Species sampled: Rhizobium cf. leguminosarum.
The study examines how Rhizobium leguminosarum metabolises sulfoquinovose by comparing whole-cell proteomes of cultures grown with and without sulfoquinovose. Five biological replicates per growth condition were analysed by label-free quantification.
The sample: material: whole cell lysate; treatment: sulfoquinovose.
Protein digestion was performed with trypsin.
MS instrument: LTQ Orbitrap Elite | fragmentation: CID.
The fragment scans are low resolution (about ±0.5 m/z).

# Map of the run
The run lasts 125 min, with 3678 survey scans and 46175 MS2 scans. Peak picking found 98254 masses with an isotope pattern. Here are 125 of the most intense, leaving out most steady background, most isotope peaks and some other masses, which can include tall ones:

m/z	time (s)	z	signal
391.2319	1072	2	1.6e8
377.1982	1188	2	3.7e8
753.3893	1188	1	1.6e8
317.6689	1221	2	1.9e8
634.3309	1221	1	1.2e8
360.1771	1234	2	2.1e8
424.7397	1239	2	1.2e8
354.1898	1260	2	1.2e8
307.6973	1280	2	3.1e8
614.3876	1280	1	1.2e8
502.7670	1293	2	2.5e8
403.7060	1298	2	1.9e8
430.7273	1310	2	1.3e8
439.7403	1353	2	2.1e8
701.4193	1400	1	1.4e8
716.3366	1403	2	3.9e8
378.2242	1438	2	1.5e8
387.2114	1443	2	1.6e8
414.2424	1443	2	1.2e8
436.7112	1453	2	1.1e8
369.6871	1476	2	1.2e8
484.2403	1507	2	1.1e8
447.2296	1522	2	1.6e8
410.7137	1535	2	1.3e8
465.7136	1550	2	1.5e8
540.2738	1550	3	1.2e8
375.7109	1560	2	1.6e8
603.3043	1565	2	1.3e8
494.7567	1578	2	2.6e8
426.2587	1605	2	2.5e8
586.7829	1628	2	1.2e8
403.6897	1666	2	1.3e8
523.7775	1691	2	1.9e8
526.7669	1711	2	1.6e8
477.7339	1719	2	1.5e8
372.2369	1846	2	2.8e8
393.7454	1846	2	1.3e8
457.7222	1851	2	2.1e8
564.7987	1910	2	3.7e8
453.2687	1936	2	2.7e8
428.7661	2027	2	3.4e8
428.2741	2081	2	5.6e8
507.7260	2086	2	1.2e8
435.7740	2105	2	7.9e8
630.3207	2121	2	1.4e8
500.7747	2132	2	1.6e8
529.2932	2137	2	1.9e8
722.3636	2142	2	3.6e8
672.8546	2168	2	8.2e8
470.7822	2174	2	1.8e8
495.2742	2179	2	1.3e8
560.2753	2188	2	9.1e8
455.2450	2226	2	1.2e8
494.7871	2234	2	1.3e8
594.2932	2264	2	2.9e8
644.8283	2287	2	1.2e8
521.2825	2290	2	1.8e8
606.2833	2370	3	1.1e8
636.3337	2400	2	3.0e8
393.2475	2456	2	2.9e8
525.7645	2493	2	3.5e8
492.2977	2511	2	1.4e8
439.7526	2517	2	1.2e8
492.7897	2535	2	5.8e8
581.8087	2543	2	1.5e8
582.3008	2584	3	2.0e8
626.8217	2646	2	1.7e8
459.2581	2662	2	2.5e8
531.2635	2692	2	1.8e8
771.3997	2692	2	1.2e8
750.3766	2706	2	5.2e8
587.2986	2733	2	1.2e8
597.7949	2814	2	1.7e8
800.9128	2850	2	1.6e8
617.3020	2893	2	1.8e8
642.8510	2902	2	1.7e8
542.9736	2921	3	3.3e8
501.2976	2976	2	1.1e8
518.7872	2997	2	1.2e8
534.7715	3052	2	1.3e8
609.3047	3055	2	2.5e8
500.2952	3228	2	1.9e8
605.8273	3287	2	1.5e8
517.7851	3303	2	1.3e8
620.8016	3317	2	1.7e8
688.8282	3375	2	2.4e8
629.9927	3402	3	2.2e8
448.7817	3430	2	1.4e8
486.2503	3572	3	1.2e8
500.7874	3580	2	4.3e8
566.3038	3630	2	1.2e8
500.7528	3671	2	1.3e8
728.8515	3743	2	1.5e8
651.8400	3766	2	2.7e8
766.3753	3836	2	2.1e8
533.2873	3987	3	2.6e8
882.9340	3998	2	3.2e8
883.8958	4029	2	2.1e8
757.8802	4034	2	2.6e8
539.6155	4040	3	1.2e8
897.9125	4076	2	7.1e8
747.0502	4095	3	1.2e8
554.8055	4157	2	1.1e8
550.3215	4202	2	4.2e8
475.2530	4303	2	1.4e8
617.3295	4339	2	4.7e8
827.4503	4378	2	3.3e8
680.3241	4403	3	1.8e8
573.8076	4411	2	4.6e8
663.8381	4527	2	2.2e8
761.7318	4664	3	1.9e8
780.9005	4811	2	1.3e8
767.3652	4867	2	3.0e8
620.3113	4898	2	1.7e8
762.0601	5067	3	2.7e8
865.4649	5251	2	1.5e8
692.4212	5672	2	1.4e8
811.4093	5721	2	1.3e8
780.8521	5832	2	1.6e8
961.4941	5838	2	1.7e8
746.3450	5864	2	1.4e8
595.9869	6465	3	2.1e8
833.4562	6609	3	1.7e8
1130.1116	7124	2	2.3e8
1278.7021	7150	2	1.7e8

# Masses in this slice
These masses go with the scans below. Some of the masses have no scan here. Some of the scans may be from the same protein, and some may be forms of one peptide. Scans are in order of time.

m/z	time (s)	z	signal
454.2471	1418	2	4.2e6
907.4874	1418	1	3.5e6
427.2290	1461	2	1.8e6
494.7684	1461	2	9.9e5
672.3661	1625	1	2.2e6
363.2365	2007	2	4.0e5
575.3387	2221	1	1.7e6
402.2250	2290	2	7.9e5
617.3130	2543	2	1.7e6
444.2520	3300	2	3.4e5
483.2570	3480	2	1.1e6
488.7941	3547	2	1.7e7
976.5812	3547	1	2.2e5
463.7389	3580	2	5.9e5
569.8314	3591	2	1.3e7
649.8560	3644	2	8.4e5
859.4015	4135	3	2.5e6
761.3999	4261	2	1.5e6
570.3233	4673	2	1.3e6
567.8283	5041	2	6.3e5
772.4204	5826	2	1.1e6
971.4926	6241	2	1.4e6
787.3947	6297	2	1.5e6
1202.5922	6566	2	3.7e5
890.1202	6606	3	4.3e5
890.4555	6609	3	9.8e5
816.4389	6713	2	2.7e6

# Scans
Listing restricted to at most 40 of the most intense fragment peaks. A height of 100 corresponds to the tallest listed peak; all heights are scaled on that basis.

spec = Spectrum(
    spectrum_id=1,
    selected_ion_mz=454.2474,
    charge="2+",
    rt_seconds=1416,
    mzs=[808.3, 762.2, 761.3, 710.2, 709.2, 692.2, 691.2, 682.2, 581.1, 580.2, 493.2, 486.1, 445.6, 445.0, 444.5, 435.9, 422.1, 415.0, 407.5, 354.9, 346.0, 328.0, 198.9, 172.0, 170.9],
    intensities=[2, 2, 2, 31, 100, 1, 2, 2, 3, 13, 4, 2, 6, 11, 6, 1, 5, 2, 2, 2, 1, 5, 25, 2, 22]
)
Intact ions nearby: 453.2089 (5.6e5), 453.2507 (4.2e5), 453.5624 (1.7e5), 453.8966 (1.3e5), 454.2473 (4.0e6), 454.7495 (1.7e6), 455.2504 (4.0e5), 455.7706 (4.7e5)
Matched peaks: {"170.9": "a2", "198.9": "b2", "328.0": "b3", "415.0": "b4", "422.1": "y3", "445.0": "prec-18(2+)", "486.1": "b5", "493.2": "y4", "580.2": "y5", "581.1": "y5 isotope", "691.2": "y6-18", "709.2": "y6", "710.2": "y6 isotope", "761.3": "b7", "808.3": "y7"}
Call: VVESAFQK
Probability: 99%
Protein: DUF1134 domain-containing protein (ELI03_17145, A0A444PGS3, Rhizobium leguminosarum)

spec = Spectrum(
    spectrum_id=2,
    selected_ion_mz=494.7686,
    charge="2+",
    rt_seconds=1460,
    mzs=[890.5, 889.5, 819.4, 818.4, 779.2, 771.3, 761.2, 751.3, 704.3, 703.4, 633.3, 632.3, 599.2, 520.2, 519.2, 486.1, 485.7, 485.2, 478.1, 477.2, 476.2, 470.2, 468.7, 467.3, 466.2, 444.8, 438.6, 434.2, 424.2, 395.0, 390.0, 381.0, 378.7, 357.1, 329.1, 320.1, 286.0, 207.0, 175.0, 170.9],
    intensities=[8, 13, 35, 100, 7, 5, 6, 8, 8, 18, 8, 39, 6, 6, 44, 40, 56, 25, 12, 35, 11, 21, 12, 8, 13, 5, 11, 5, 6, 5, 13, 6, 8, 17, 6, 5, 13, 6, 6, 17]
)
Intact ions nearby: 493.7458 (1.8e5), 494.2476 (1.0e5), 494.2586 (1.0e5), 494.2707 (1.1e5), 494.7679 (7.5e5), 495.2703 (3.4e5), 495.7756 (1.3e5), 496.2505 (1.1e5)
Matched peaks: {"170.9": "b2", "286.0": "b3", "329.1": "a4", "357.1": "b4", "390.0": "y4", "470.2": "b5", "485.7": "prec-18(2+)", "519.2": "y5", "520.2": "y5 isotope", "599.2": "b6", "632.3": "y6", "633.3": "y6 isotope", "703.4": "y7", "704.3": "y7 isotope", "771.3": "b8", "818.4": "y8", "819.4": "y8 isotope", "889.5": "y9", "890.5": "y9 isotope"}
Call: VADAIETAAK
Probability: 99%
Protein: Alpha/beta hydrolase (HLI17_25955, A0A7Y2W8E7, Rhizobium laguerreae)

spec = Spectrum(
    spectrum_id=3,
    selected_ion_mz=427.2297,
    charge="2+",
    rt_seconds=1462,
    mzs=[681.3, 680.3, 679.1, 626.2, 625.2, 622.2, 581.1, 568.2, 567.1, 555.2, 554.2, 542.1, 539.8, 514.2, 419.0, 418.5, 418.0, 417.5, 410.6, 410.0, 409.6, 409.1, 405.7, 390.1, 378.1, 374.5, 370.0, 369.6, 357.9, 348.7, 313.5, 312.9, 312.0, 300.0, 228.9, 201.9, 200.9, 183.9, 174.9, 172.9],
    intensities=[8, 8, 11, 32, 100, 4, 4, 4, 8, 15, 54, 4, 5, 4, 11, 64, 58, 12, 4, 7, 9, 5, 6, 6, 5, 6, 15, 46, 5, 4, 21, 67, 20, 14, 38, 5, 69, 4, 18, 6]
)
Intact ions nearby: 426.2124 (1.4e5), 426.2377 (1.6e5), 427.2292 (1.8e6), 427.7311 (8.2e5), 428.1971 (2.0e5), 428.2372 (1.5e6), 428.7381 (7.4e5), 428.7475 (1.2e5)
Matched peaks: {"174.9": "y1", "200.9": "a2", "228.9": "b2", "300.0": "b3", "312.0": "y2", "312.9": "y5(2+)", "369.6": "y6(2+)", "418.5": "prec-18(2+)", "542.1": "b5", "554.2": "y4", "555.2": "y4 isotope", "625.2": "y5", "626.2": "y5 isotope", "679.1": "b6"}
Call: DLAELHR
Probability: 90%
Protein: Isoprenyl transferase (BMW22_09995, A0A1L3Z8C4, Rhizobium leguminosarum)

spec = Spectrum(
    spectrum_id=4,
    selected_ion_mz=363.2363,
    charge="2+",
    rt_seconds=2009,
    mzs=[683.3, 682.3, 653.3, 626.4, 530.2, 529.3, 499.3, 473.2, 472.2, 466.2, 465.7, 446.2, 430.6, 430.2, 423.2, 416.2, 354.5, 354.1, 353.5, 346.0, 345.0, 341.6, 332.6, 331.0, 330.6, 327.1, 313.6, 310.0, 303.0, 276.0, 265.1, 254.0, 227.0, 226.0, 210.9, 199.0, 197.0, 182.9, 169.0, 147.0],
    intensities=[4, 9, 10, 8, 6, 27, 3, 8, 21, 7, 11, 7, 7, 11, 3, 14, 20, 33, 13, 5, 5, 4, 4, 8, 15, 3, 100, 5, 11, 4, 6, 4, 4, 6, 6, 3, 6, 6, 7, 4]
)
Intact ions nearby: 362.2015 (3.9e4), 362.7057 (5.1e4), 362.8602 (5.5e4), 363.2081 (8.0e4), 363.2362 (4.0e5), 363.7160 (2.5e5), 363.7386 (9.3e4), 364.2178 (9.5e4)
Matched peaks: {"169.0": "a2", "197.0": "b2", "265.1": "y5(2+)", "303.0": "y3", "310.0": "b3", "313.6": "y6(2+)", "354.1": "prec-18(2+)", "416.2": "y4", "423.2": "b4", "529.3": "y5", "530.2": "y5 isotope", "626.4": "y6"}
Call: VPLLAGR
Probability: 95%
Protein: peptidoglycan lytic exotransglycosylase (GGE16_003644, A0AAE2MMH8, Rhizobium leguminosarum)

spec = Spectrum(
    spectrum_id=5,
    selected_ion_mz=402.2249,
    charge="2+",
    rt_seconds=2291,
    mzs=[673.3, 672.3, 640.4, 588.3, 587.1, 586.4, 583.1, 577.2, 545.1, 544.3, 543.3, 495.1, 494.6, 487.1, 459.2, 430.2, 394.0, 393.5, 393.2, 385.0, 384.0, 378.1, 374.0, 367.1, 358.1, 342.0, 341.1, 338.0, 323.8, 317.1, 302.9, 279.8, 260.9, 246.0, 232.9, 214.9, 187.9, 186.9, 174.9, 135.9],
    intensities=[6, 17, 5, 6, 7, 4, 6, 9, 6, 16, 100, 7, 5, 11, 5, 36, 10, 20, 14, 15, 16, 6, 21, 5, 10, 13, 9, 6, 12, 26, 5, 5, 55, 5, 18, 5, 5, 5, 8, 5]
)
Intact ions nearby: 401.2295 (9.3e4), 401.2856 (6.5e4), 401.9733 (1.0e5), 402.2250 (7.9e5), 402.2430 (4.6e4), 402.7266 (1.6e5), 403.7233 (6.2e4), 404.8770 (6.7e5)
Matched peaks: {"174.9": "y1", "232.9": "a2", "246.0": "y2", "260.9": "b2", "317.1": "y3", "374.0": "b3", "393.2": "prec-18(2+)", "430.2": "y4", "459.2": "a4", "487.1": "b4", "543.3": "y5", "544.3": "y5 isotope", "672.3": "y6", "673.3": "y6 isotope"}
Call: MELLAAR
Probability: 99%
Protein: CCA tRNA nucleotidyltransferase (HLI17_18380, A0A7Y2R6J6, Rhizobium laguerreae)

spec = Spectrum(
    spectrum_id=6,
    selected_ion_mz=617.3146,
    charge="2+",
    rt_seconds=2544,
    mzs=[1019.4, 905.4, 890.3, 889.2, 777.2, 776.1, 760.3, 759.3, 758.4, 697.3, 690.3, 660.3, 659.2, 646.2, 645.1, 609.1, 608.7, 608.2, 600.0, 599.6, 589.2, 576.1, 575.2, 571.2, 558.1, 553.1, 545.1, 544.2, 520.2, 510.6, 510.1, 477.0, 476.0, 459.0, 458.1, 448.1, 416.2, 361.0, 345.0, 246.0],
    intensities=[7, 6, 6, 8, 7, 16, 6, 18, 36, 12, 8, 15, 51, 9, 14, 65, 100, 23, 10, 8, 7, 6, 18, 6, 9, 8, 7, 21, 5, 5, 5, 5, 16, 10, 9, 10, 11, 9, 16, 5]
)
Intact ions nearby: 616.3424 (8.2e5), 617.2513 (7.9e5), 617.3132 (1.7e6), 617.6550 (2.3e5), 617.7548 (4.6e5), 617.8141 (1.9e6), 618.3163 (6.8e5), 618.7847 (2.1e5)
Matched peaks: {"246.0": "y2", "345.0": "y3", "416.2": "y4", "448.1": "a4", "458.1": "b4-18", "459.0": "b4-17", "476.0": "b4", "477.0": "b4 isotope", "510.1": "y10(2+)", "544.2": "y6", "545.1": "y6 isotope", "558.1": "b5-17", "575.2": "b5", "576.1": "b5 isotope", "608.2": "prec-18(2+)", "609.1": "prec-17(2+)", "659.2": "y7", "660.3": "y7 isotope", "690.3": "b6", "758.4": "y8", "759.3": "y8 isotope", "889.2": "b9", "905.4": "y9", "1019.4": "y10"}
Call: VDNFVDGAAVAR
Probability: 99%
Protein: L-threonine dehydratase (ilvA, A0A154I9V9, Rhizobium leguminosarum)

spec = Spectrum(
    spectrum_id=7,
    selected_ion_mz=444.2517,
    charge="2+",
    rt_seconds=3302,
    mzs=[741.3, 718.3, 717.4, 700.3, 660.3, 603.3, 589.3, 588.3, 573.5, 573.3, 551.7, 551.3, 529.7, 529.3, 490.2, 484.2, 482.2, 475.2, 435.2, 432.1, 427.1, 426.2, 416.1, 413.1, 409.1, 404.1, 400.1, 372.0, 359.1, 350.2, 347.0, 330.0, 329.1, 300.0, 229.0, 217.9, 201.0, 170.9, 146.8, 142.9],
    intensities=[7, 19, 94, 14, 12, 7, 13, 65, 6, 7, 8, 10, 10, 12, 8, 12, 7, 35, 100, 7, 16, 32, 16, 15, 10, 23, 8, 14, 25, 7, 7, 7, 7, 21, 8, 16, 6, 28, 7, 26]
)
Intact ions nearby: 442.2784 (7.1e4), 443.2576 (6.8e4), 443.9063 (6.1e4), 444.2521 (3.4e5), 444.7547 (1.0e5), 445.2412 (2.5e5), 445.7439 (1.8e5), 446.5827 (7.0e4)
Matched peaks: {"142.9": "a2", "146.8": "y1", "170.9": "b2", "201.0": "y2-17", "217.9": "y2", "300.0": "b3", "350.2": "y6-18(2+)", "359.1": "y6(2+)", "404.1": "y3", "413.1": "b4", "416.1": "y7(2+)", "435.2": "prec-18(2+)", "475.2": "y4", "484.2": "b5", "588.3": "y5", "589.3": "y5 isotope", "700.3": "y6-17", "717.4": "y6", "718.3": "y6 isotope", "741.3": "b7"}
Call: GLEIAWAK
Probability: 50%
Alternatives: GIEIAWAK (prob. 50%)
Protein: peptidoglycan lytic exotransglycosylase (GGE16_003644, A0AAE2MMH8, Rhizobium leguminosarum)

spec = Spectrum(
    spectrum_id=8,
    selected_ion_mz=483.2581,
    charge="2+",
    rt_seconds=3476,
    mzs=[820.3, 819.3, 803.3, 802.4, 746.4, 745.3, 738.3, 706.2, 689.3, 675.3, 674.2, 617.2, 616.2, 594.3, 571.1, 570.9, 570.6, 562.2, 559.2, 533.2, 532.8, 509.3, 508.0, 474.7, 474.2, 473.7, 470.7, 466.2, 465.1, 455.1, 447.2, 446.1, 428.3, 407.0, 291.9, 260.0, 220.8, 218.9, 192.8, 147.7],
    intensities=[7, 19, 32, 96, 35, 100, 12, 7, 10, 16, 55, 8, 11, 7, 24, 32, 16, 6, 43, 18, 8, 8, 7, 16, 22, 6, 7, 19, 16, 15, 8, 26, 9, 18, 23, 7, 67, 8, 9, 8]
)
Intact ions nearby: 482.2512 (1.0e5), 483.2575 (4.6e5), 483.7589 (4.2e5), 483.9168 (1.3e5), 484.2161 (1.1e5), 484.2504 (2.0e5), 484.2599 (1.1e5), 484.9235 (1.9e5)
Matched peaks: {"192.8": "a2", "220.8": "b2", "260.0": "y2", "291.9": "b3", "407.0": "b4", "428.3": "y3-18", "446.1": "y3", "447.2": "y3 isotope", "474.2": "prec-18(2+)", "559.2": "y4", "674.2": "y5", "675.3": "y5 isotope", "706.2": "b6", "745.3": "y6", "746.4": "y6 isotope", "802.4": "y7", "803.3": "y7 isotope", "819.3": "b7", "820.3": "b7 isotope"}
Call: YGADIWLK
Probability: 99%
Protein: L-threonine dehydratase (ilvA, A0A154I9V9, Rhizobium leguminosarum)

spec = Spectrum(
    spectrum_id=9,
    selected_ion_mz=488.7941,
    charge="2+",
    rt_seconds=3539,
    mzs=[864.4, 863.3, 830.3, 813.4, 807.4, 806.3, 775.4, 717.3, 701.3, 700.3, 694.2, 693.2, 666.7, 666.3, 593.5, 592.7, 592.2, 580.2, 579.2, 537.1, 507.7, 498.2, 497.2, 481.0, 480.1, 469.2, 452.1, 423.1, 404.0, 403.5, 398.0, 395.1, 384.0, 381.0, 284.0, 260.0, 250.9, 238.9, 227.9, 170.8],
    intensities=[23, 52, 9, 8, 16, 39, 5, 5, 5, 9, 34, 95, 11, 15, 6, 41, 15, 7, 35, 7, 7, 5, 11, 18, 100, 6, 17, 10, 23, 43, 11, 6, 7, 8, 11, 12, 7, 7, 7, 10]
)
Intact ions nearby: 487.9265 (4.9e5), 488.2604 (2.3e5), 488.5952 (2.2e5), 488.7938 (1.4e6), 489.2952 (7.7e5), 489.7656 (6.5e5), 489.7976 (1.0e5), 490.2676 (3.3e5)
Matched peaks: {"170.8": "b2", "260.0": "y2", "284.0": "b3", "381.0": "b4-17", "398.0": "b4", "403.5": "y7(2+)", "423.1": "y3", "469.2": "a5", "480.1": "y4", "481.0": "y4 isotope", "497.2": "b5", "537.1": "b6-17", "579.2": "y5", "580.2": "y5 isotope", "693.2": "y6", "694.2": "y6 isotope", "700.3": "b7-17", "701.3": "b7-17 isotope", "717.3": "b7", "806.3": "y7", "807.4": "y7 isotope", "813.4": "b8-17", "830.3": "b8", "863.3": "y8", "864.4": "y8 isotope"}
Call: LGINVGYLK
Probability: 99%
Protein: DUF1134 domain-containing protein (ELI03_17145, A0A444PGS3, Rhizobium leguminosarum)

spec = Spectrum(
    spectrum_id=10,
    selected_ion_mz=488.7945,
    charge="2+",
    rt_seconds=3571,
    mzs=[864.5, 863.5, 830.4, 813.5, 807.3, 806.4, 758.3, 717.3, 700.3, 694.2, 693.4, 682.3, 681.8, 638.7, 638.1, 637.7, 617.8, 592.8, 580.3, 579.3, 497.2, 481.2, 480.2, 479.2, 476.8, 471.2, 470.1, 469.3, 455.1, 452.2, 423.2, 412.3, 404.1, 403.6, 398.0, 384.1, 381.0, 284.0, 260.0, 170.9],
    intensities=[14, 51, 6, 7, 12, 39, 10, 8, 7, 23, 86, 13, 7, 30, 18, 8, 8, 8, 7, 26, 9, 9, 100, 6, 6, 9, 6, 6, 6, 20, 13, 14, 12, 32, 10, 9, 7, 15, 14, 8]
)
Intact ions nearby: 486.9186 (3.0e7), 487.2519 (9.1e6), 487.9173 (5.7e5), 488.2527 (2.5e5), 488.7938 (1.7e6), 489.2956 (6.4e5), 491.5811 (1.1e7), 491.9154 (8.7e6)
Same precursor as scan 9. Recurring here: that scan's y2, y3, y4, y5, y6, y7, y7(2+) and y8.
Matched peaks: {"170.9": "b2", "260.0": "y2", "284.0": "b3", "381.0": "b4-17", "398.0": "b4", "403.6": "y7(2+)", "423.2": "y3", "469.3": "a5", "479.2": "b5-18", "480.2": "y4", "481.2": "y4 isotope", "497.2": "b5", "579.3": "y5", "580.3": "y5 isotope", "693.4": "y6", "694.2": "y6 isotope", "700.3": "b7-17", "717.3": "b7", "806.4": "y7", "807.3": "y7 isotope", "813.5": "b8-17", "830.4": "b8", "863.5": "y8", "864.5": "y8 isotope"}
Call: LGINVGYLK
Probability: 99%
Protein: DUF1134 domain-containing protein (ELI03_17145, A0A444PGS3, Rhizobium leguminosarum)

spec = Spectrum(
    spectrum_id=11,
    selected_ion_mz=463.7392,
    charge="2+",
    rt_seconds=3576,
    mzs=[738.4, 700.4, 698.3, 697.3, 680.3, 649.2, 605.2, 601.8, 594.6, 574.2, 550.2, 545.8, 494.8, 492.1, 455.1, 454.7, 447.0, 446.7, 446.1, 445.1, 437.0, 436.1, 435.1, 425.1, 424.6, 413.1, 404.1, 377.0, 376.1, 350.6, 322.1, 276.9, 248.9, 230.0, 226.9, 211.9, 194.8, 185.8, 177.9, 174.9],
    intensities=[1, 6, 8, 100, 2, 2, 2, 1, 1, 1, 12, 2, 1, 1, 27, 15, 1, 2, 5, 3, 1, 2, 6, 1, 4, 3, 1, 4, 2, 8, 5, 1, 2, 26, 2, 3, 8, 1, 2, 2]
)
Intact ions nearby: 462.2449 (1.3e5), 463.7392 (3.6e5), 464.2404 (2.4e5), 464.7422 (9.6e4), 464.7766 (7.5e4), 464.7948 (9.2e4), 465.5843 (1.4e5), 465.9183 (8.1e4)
Matched peaks: {"211.9": "b2-18", "230.0": "b2", "322.1": "y2", "377.0": "b3", "413.1": "y6(2+)", "435.1": "y3", "436.1": "y3 isotope", "454.7": "prec-18(2+)", "550.2": "y4", "697.3": "y5", "698.3": "y5 isotope"}
Call: TQFDIFR
Probability: 99%
Protein: LuxR family transcriptional regulator (A4U53_27555, A0A179BIE0, Rhizobium leguminosarum)

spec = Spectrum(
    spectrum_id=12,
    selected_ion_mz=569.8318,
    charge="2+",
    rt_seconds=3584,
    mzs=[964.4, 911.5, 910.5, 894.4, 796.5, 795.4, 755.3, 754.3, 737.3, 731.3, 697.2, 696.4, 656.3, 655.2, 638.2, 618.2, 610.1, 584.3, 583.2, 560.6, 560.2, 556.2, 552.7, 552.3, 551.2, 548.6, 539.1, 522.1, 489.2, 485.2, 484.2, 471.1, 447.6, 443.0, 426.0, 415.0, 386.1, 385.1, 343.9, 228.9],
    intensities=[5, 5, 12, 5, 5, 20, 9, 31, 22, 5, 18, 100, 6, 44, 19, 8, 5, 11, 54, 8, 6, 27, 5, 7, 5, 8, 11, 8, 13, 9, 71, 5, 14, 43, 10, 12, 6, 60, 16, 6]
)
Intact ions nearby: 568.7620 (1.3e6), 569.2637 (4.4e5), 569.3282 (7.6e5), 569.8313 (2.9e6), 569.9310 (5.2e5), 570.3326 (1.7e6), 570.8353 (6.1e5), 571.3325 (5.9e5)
Matched peaks: {"228.9": "b2", "343.9": "b3", "385.1": "y3", "386.1": "y3 isotope", "415.0": "a4", "426.0": "b4-17", "443.0": "b4", "484.2": "y4", "485.2": "y4 isotope", "539.1": "b5-17", "556.2": "b5", "583.2": "y5", "584.3": "y5 isotope", "638.2": "b6-17", "655.2": "b6", "656.3": "b6 isotope", "696.4": "y6", "697.2": "y6 isotope", "737.3": "b7-17", "754.3": "b7", "755.3": "b7 isotope", "795.4": "y7", "796.5": "y7 isotope", "910.5": "y8", "911.5": "y8 isotope", "964.4": "b9"}
Call: NNDVLVVPIR
Probability: 99%
Protein: DUF1134 domain-containing protein (ELI03_17145, A0A444PGS3, Rhizobium leguminosarum)

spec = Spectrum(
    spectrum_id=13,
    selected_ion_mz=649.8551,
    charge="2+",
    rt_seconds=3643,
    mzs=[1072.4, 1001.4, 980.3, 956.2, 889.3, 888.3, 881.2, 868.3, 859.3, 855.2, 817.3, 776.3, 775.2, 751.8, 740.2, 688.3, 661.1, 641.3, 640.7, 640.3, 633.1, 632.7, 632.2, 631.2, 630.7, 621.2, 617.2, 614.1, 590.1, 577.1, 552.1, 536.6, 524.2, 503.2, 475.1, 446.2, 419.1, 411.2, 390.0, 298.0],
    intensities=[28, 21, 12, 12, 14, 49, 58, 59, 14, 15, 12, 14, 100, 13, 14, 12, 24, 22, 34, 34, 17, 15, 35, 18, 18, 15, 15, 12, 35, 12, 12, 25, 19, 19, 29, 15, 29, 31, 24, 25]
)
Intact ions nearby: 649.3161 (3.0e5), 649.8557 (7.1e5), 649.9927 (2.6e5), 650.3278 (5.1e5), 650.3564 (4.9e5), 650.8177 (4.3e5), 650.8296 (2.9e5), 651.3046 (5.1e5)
Matched peaks: {"298.0": "b3", "411.2": "b4", "475.1": "y5", "524.2": "b5", "536.6": "y11(2+)", "590.1": "y6", "621.2": "b6-17", "640.7": "prec-18(2+)", "661.1": "y7", "775.2": "y8", "776.3": "y8 isotope", "888.3": "y9", "889.3": "y9 isotope", "1001.4": "y10", "1072.4": "y11"}
Call: ILALLNADGGEGR
Probability: 99%
Protein: CCA tRNA nucleotidyltransferase (HLI17_18380, A0A7Y2R6J6, Rhizobium laguerreae)

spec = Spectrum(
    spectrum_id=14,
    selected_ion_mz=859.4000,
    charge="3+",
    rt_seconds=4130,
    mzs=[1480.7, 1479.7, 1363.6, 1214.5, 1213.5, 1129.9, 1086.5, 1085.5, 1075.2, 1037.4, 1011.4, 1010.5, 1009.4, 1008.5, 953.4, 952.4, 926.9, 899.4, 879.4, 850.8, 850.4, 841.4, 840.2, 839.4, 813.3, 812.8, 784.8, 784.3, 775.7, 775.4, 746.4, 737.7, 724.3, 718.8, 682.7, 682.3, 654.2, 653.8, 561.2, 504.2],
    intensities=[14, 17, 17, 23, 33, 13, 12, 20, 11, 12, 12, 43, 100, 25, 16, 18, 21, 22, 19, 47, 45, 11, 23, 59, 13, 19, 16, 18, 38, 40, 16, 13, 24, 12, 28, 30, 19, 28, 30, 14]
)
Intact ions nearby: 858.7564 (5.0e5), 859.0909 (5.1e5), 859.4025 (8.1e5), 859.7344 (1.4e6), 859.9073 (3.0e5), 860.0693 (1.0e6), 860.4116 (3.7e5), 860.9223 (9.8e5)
Matched peaks: {"504.2": "y5", "561.2": "y6", "653.8": "y13(2+)", "682.3": "y14(2+)", "718.8": "b13-18(2+)", "724.3": "y7", "746.4": "y15(2+)", "775.4": "b14-18(2+)", "784.3": "b14(2+)", "812.8": "b15(2+)", "839.4": "y8 or y16(2+)", "899.4": "b8", "926.9": "b17(2+)", "952.4": "y9", "1008.5": "b18(2+)", "1009.4": "y10", "1010.5": "y10 isotope", "1037.4": "b19(2+)", "1085.5": "b9", "1086.5": "b9 isotope", "1129.9": "b21(2+)", "1213.5": "b10", "1214.5": "b10 isotope", "1363.6": "y14"}
Call: NAGEHNLYWQGPSLGLDYGGQGSR
Probability: 90%
Protein: DUF1134 domain-containing protein (ELI03_17145, A0A444PGS3, Rhizobium leguminosarum)

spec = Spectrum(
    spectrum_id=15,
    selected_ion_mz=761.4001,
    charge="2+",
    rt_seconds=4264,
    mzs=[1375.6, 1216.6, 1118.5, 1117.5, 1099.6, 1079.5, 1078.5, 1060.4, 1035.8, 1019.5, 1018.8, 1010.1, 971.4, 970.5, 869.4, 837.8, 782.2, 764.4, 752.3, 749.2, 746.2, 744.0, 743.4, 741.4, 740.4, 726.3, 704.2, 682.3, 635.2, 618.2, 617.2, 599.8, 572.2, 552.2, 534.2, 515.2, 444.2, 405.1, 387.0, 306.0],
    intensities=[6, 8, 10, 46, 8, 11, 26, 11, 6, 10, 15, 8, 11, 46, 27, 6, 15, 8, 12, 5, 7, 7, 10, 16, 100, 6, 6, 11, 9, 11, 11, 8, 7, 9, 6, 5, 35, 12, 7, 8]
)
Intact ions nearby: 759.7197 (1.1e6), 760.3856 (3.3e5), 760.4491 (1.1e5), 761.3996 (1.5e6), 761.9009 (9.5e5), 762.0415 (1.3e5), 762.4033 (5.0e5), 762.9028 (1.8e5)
Matched peaks: {"306.0": "b3", "387.0": "b4-18", "405.1": "b4", "444.2": "y4", "515.2": "y5", "534.2": "b5-18", "552.2": "b5", "572.2": "y6", "599.8": "y12-18(2+)", "635.2": "b6-18", "682.3": "y13(2+)", "740.4": "y8", "741.4": "y8 isotope", "752.3": "prec-18(2+)", "764.4": "b7-18", "782.2": "b7", "869.4": "y9", "970.5": "y10", "971.4": "y10 isotope", "1060.4": "b11-18", "1078.5": "b11", "1079.5": "b11 isotope", "1099.6": "y11-18", "1117.5": "y11", "1118.5": "y11 isotope", "1216.6": "y12", "1375.6": "b14"}
Call: SAFVFTEPAGAPSLK
Probability: 99%
Protein: L-threonine dehydratase (ilvA, A0A154I9V9, Rhizobium leguminosarum)

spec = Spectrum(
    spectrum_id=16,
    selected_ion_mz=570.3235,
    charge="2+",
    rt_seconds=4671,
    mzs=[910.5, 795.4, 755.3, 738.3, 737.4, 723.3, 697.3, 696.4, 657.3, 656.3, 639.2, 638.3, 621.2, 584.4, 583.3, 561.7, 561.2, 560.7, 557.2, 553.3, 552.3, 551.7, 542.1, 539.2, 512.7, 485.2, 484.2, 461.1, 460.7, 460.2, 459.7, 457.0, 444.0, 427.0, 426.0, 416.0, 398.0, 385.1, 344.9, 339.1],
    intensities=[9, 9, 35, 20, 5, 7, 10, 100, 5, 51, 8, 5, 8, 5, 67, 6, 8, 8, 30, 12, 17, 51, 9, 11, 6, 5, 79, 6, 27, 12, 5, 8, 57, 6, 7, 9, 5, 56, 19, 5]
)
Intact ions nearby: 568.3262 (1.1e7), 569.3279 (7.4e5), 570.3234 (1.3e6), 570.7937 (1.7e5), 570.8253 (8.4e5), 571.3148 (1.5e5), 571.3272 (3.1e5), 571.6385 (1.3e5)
Compared with scan 12, this peptide measures about 0.98 Da heavier. Shared peaks include scan 12's y3, y4, y5, y6, y7 and y8.
Matched peaks: {"344.9": "b3", "385.1": "y3", "416.0": "a4", "426.0": "b4-18", "444.0": "b4", "484.2": "y4", "485.2": "y4 isotope", "512.7": "y9(2+)", "539.2": "b5-18", "557.2": "b5", "561.2": "prec-18(2+)", "583.3": "y5", "584.4": "y5 isotope", "638.3": "b6-18", "639.2": "b6-17", "656.3": "b6", "657.3": "b6 isotope", "696.4": "y6", "697.3": "y6 isotope", "737.4": "b7-18", "738.3": "b7-17", "755.3": "b7", "795.4": "y7", "910.5": "y8"}
Call: N[+0.9840]NDVLVVPIR
Probability: 70%
Alternatives: NN[+0.9840]DVLVVPIR (prob. 25%)
Protein: DUF1134 domain-containing protein (ELI03_17145, A0A444PGS3, Rhizobium leguminosarum)

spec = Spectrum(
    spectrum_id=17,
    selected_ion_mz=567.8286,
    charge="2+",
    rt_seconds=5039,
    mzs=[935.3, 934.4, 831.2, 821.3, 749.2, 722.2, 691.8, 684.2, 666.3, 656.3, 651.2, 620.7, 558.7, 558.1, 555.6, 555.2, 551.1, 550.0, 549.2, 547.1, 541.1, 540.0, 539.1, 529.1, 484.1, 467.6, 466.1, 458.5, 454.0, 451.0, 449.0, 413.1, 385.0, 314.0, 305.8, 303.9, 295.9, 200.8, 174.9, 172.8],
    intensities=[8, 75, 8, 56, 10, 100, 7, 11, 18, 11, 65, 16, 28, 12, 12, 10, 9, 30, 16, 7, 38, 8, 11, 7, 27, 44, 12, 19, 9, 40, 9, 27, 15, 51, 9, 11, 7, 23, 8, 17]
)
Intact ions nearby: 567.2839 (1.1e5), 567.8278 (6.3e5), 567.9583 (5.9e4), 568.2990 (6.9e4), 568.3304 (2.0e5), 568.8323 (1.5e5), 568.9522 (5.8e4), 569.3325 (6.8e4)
Matched peaks: {"172.8": "a2", "174.9": "y1", "200.8": "b2", "295.9": "b3-18", "303.9": "y2", "314.0": "b3", "385.0": "a4", "413.1": "b4", "451.0": "y3", "466.1": "b5-18", "467.6": "y8(2+)", "484.1": "b5", "547.1": "y4-17", "558.7": "prec-18(2+)", "651.2": "y5", "666.3": "b7-18", "684.2": "b7", "722.2": "y6", "821.3": "y7", "831.2": "b8", "934.4": "y8", "935.3": "y8 isotope"}
Call: SILVASLFER
Probability: 99%
Protein: LuxR family transcriptional regulator (A4U53_27555, A0A179BIE0, Rhizobium leguminosarum)

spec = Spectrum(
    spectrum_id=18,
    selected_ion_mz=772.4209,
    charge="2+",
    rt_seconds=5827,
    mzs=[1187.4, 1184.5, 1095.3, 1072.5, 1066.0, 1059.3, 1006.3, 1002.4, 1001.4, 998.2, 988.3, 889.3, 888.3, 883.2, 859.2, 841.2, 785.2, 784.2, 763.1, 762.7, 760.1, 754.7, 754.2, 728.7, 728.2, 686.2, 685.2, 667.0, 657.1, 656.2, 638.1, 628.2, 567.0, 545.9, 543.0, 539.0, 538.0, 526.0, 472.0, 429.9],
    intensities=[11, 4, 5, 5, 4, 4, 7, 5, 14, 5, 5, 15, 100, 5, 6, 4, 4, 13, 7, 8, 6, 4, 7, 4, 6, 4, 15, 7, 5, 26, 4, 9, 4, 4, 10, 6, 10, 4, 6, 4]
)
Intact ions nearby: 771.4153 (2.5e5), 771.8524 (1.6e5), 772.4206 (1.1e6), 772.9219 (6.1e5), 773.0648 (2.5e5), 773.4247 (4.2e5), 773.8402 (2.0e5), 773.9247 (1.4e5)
Matched peaks: {"472.0": "b4", "543.0": "b5", "628.2": "a6", "638.1": "b6-18", "656.2": "b6", "657.1": "b6 isotope", "888.3": "y8", "889.3": "y8 isotope", "1001.4": "y9", "1002.4": "y9 isotope", "1072.5": "y10", "1187.4": "y11"}
Call: WGIDAIPSLITTEK
Probability: 90%
Protein: CCA tRNA nucleotidyltransferase (HLI17_18380, A0A7Y2R6J6, Rhizobium laguerreae)

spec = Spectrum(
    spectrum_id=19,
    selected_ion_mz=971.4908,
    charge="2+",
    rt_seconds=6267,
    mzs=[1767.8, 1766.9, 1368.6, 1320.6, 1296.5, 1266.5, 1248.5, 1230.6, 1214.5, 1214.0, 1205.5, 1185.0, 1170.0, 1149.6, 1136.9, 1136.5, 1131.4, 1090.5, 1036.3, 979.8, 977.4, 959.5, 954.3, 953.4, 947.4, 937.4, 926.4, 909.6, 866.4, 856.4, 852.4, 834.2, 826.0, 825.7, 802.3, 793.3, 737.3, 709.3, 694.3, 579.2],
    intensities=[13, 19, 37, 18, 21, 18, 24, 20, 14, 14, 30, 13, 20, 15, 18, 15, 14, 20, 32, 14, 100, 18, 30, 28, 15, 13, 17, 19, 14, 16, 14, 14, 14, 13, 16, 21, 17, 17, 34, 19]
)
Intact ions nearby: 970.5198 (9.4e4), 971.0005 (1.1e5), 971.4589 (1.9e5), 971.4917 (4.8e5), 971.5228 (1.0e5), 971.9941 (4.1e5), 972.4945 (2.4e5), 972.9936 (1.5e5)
Matched peaks: {"579.2": "y5", "694.3": "y6", "709.3": "a6", "737.3": "b6", "793.3": "y7", "834.2": "b7-18", "852.4": "b7", "856.4": "y15(2+)", "937.4": "a8", "947.4": "b8-18", "977.4": "y9", "1090.5": "y10", "1131.4": "b10-18", "1149.6": "b10", "1205.5": "y11", "1230.6": "b11-18", "1248.5": "b11", "1368.6": "y12", "1767.8": "b16"}
Call: VMMLVYDLPSVN[+0.9840]GIYAR
Probability: 95%
Protein: DUF1134 domain-containing protein (ELI03_17145, A0A444PGS3, Rhizobium leguminosarum)

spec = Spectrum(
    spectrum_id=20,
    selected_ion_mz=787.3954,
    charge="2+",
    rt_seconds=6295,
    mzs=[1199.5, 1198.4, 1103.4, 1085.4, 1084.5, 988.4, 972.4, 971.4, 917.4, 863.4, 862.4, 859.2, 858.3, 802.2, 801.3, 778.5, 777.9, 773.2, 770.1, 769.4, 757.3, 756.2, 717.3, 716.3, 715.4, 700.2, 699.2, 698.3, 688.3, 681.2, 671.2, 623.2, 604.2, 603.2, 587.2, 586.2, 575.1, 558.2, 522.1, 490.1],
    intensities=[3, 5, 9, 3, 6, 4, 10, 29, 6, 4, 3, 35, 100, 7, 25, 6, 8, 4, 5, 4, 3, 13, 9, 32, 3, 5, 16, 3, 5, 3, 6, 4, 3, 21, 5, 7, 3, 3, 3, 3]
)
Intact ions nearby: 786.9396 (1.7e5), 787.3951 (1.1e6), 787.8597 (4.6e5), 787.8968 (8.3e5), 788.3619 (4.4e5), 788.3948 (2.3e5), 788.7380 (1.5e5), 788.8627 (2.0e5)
Matched peaks: {"490.1": "b4", "575.1": "a5", "586.2": "b5-17", "603.2": "b5", "604.2": "b5 isotope", "688.3": "a6", "698.3": "b6-18", "699.2": "b6-17", "700.2": "b6-17 isotope", "716.3": "b6", "717.3": "b6 isotope", "756.2": "b7-17", "757.3": "b7-17 isotope", "773.2": "b7", "778.5": "prec-18(2+)", "801.3": "y7", "802.2": "y7 isotope", "858.3": "y8", "859.2": "y8 isotope", "971.4": "y9", "972.4": "y9 isotope", "1084.5": "y10", "1085.4": "y10 isotope", "1198.4": "b11-17", "1199.5": "b11-17 isotope"}
Call: DFLNLLGPDDDIAR
Probability: 90%
Protein: L-threonine dehydratase (ilvA, A0A154I9V9, Rhizobium leguminosarum)

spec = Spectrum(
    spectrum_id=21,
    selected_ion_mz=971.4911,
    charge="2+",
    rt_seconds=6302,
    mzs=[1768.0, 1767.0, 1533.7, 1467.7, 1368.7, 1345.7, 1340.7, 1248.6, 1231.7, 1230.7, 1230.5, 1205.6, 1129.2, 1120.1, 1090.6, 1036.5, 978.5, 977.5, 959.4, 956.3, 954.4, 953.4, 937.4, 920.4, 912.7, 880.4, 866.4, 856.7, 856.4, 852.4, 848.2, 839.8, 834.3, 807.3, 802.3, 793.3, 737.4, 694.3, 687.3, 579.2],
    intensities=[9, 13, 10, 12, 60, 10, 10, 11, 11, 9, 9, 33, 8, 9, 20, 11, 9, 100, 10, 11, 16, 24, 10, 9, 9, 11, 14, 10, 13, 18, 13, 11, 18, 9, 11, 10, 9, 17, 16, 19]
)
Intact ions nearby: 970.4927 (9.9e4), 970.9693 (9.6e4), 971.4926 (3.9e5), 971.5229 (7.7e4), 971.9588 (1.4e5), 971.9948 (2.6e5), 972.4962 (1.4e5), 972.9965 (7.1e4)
The same precursor as scan 19. Shared peaks include scan 19's y5, y6, y7, y9, y10, y11, y12 and y15(2+).
Matched peaks: {"579.2": "y5", "694.3": "y6", "737.4": "b6", "793.3": "y7", "834.3": "b7-18", "852.4": "b7", "856.4": "y15(2+)", "880.4": "y8", "959.4": "y9-18", "977.5": "y9", "978.5": "y9 isotope", "1090.6": "y10", "1205.6": "y11", "1248.6": "b11", "1345.7": "b12-18", "1368.7": "y12", "1467.7": "y13", "1533.7": "b14"}
Call: VMMLVYDLPSVN[+0.9840]GIYAR
Probability: 98%
Protein: DUF1134 domain-containing protein (ELI03_17145, A0A444PGS3, Rhizobium leguminosarum)

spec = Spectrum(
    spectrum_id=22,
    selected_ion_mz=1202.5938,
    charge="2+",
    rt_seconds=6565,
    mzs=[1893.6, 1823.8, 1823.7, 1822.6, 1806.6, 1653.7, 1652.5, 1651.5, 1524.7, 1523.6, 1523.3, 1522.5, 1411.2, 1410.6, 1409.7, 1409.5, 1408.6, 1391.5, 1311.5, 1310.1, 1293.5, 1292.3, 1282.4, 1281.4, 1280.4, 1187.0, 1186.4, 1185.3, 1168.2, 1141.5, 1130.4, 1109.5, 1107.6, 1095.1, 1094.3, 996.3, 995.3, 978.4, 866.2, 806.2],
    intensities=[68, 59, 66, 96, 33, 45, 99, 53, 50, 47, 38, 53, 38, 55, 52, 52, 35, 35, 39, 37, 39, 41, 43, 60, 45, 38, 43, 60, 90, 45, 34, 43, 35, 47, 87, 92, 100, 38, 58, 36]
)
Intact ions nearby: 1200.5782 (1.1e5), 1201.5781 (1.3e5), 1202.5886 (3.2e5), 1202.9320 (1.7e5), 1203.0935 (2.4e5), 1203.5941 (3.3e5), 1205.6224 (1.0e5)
Matched peaks: {"866.2": "y7", "995.3": "y8", "1094.3": "y9", "1280.4": "y10", "1408.6": "y11", "1409.5": "b13", "1522.5": "y12", "1523.3": "y12 isotope", "1651.5": "y13"}
Call: VGELLAGLENQWVEENFVSDR
Probability: 90%
Protein: CCA tRNA nucleotidyltransferase (HLI17_18380, A0A7Y2R6J6, Rhizobium laguerreae)

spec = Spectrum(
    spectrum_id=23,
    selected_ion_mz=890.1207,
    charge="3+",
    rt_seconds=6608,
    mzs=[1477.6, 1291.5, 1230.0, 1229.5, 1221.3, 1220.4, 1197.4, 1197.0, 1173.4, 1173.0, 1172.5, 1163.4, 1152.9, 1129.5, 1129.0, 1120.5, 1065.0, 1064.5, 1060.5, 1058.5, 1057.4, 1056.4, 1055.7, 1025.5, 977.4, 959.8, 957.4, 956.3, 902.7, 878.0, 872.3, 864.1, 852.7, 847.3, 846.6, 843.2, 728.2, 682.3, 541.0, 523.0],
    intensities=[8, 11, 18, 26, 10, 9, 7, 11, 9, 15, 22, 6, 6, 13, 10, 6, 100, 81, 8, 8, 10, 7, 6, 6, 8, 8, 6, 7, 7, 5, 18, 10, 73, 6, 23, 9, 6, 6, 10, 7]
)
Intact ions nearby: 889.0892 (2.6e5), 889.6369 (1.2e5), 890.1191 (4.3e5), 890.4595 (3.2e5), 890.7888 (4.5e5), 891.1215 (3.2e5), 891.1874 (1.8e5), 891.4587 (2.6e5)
Matched peaks: {"541.0": "b5", "682.3": "y11(2+)", "728.2": "y5", "843.2": "y6", "846.6": "y14(2+) or y22-18(3+)", "852.7": "y22(3+)", "902.7": "y15(2+)", "956.3": "y7", "957.4": "y7 isotope", "959.8": "y16(2+)", "977.4": "b9", "1057.4": "y8", "1058.5": "y8 isotope", "1060.5": "b10-18", "1065.0": "y18(2+)", "1129.5": "y19(2+)", "1163.4": "y20-18(2+)", "1172.5": "y20(2+)", "1197.0": "b21(2+)", "1220.4": "y9", "1229.5": "y21(2+)", "1291.5": "y10", "1477.6": "y12"}
Call: LPNSEPLLLTIDAAYTLDHWEEK
Probability: 99%
Protein: quorum-quenching N-acyl-homoserine lactonase (BA011_30285, A0A1B1CJQ3, Rhizobium leguminosarum)

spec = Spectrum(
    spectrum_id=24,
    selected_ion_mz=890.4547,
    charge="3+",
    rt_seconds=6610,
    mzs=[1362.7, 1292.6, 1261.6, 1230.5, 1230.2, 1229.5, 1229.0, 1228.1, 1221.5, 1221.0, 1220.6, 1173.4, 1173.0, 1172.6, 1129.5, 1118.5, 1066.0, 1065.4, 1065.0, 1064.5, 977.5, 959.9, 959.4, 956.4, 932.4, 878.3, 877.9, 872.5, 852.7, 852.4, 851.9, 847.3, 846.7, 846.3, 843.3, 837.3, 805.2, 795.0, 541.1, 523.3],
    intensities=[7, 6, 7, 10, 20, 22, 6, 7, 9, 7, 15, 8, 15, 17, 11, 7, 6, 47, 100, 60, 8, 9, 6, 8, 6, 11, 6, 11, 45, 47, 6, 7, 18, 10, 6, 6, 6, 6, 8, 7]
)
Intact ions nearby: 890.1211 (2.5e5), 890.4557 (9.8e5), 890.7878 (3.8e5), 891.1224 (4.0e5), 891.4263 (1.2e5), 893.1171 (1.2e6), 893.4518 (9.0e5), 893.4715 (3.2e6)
Matched peaks: {"523.3": "b5-18", "541.1": "b5", "837.3": "y14-18(2+)", "843.3": "y6", "846.3": "y14(2+) or b8-18", "852.4": "y22(3+)", "956.4": "y7", "959.9": "y16(2+)", "977.5": "b9", "1065.0": "y18(2+)", "1129.5": "y19(2+)", "1172.6": "y20(2+)", "1220.6": "y9", "1229.5": "y21(2+)", "1261.6": "b22(2+)", "1362.7": "y11"}
Call: LPNSEPLLLTIDAAYTLDHWEEK selected as M+1
Probability: 99%
Protein: quorum-quenching N-acyl-homoserine lactonase (BA011_30285, A0A1B1CJQ3, Rhizobium leguminosarum)

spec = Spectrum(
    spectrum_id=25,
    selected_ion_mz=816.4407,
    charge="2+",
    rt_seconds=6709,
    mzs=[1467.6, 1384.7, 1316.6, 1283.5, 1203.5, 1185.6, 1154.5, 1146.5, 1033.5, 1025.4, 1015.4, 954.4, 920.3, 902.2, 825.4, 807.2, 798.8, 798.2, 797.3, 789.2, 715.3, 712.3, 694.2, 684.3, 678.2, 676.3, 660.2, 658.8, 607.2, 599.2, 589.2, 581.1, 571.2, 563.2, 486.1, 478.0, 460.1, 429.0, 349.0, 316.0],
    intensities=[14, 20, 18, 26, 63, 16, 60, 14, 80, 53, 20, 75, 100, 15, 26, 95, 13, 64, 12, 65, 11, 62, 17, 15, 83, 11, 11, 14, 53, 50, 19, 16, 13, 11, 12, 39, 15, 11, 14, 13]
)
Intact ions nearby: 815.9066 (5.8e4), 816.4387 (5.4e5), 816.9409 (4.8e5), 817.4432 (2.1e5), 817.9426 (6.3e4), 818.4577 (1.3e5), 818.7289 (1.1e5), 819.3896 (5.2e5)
Matched peaks: {"316.0": "b3", "349.0": "y3", "429.0": "b4", "460.1": "y4-18", "478.0": "y4", "486.1": "b5", "571.2": "a6", "581.1": "b6-18", "589.2": "y5-18", "599.2": "b6", "607.2": "y5", "658.8": "y12(2+)", "660.2": "y6-18", "678.2": "y6", "684.3": "a7", "694.2": "b7-18", "712.3": "b7", "715.3": "y13(2+)", "807.2": "y7", "825.4": "b8", "902.2": "y8-18", "920.3": "y8", "954.4": "b9", "1015.4": "y9-18", "1025.4": "b10", "1033.5": "y9", "1146.5": "y10", "1154.5": "b11", "1185.6": "y11-18", "1203.5": "y11", "1283.5": "b12", "1316.6": "y12", "1384.7": "b13", "1467.6": "b14-18"}
Call: SDILGLLLEAEETTK
Probability: 99%
Protein: Isoprenyl transferase (BMW22_09995, A0A1L3Z8C4, Rhizobium leguminosarum)

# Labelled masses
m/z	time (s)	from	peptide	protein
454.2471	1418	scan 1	VVESAFQK	DUF1134 domain-containing protein (A0A444PGS3)
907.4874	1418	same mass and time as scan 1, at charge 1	VVESAFQK	DUF1134 domain-containing protein (A0A444PGS3)
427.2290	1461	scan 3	DLAELHR	Isoprenyl transferase (A0A1L3Z8C4)
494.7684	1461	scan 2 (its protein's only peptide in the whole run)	VADAIETAAK	Alpha/beta hydrolase (A0A7Y2W8E7) (rests on one peptide)
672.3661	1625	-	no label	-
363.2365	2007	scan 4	VPLLAGR	peptidoglycan lytic exotransglycosylase (A0AAE2MMH8)
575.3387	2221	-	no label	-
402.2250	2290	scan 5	MELLAAR	CCA tRNA nucleotidyltransferase (A0A7Y2R6J6)
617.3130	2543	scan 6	VDNFVDGAAVAR	ilvA
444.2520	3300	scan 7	GLEIAWAK (I or L uncertain)	peptidoglycan lytic exotransglycosylase (A0AAE2MMH8)
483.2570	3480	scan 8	YGADIWLK	ilvA
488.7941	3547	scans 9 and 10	LGINVGYLK	DUF1134 domain-containing protein (A0A444PGS3)
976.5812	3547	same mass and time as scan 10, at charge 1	LGINVGYLK	DUF1134 domain-containing protein (A0A444PGS3)
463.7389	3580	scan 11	TQFDIFR	LuxR family transcriptional regulator (A0A179BIE0)
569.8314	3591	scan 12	NNDVLVVPIR	DUF1134 domain-containing protein (A0A444PGS3)
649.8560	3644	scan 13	ILALLNADGGEGR	CCA tRNA nucleotidyltransferase (A0A7Y2R6J6)
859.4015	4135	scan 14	NAGEHNLYWQGPSLGLDYGGQGSR	DUF1134 domain-containing protein (A0A444PGS3)
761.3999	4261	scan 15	SAFVFTEPAGAPSLK	ilvA
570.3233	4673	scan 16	N[+0.9840]NDVLVVPIR (site uncertain)	DUF1134 domain-containing protein (A0A444PGS3)
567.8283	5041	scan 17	SILVASLFER	LuxR family transcriptional regulator (A0A179BIE0)
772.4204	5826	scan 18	WGIDAIPSLITTEK	CCA tRNA nucleotidyltransferase (A0A7Y2R6J6)
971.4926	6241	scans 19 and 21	VMMLVYDLPSVN[+0.9840]GIYAR	DUF1134 domain-containing protein (A0A444PGS3)
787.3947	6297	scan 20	DFLNLLGPDDDIAR	ilvA
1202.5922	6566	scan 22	VGELLAGLENQWVEENFVSDR	CCA tRNA nucleotidyltransferase (A0A7Y2R6J6)
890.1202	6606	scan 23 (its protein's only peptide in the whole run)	LPNSEPLLLTIDAAYTLDHWEEK	quorum-quenching N-acyl-homoserine lactonase (A0A1B1CJQ3) (rests on one peptide)
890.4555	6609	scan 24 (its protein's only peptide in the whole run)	LPNSEPLLLTIDAAYTLDHWEEK selected as M+1	quorum-quenching N-acyl-homoserine lactonase (A0A1B1CJQ3) (rests on one peptide)
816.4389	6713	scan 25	SDILGLLLEAEETTK	Isoprenyl transferase (A0A1L3Z8C4)

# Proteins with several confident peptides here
- Scans 1, 9, 10, 12, 14, 16, 19 and 21: 5 peptides of DUF1134 domain-containing protein (ELI03_17145, A0A444PGS3, Rhizobium leguminosarum). These scans cover residues 61-68, 100-140, 161-170 and 177-185 of its 195 residues.
- Scans 3 and 25: 2 peptides of Isoprenyl transferase (BMW22_09995, A0A1L3Z8C4, Rhizobium leguminosarum). These scans cover residues 88-94 and 110-124 of its 247 residues.
- Scans 4 and 7: 2 peptides of peptidoglycan lytic exotransglycosylase (GGE16_003644, A0AAE2MMH8, Rhizobium leguminosarum). These scans cover residues 172-179 and 287-293 of its 379 residues.
- Scans 5, 13, 18 and 22: 4 peptides of CCA tRNA nucleotidyltransferase (HLI17_18380, A0A7Y2R6J6, Rhizobium laguerreae). These scans cover residues 18-30, 241-254, 277-283 and 385-405 of its 417 residues.
- Scans 6, 8, 15 and 20: 4 peptides of L-threonine dehydratase (ilvA, A0A154I9V9, Rhizobium leguminosarum). These scans cover residues 32-39, 202-216, 230-241 and 349-362 of its 416 residues.
- Scans 11 and 17: 2 peptides of LuxR family transcriptional regulator (A4U53_27555, A0A179BIE0, Rhizobium leguminosarum). These scans cover residues 23-29 and 111-120 of its 244 residues.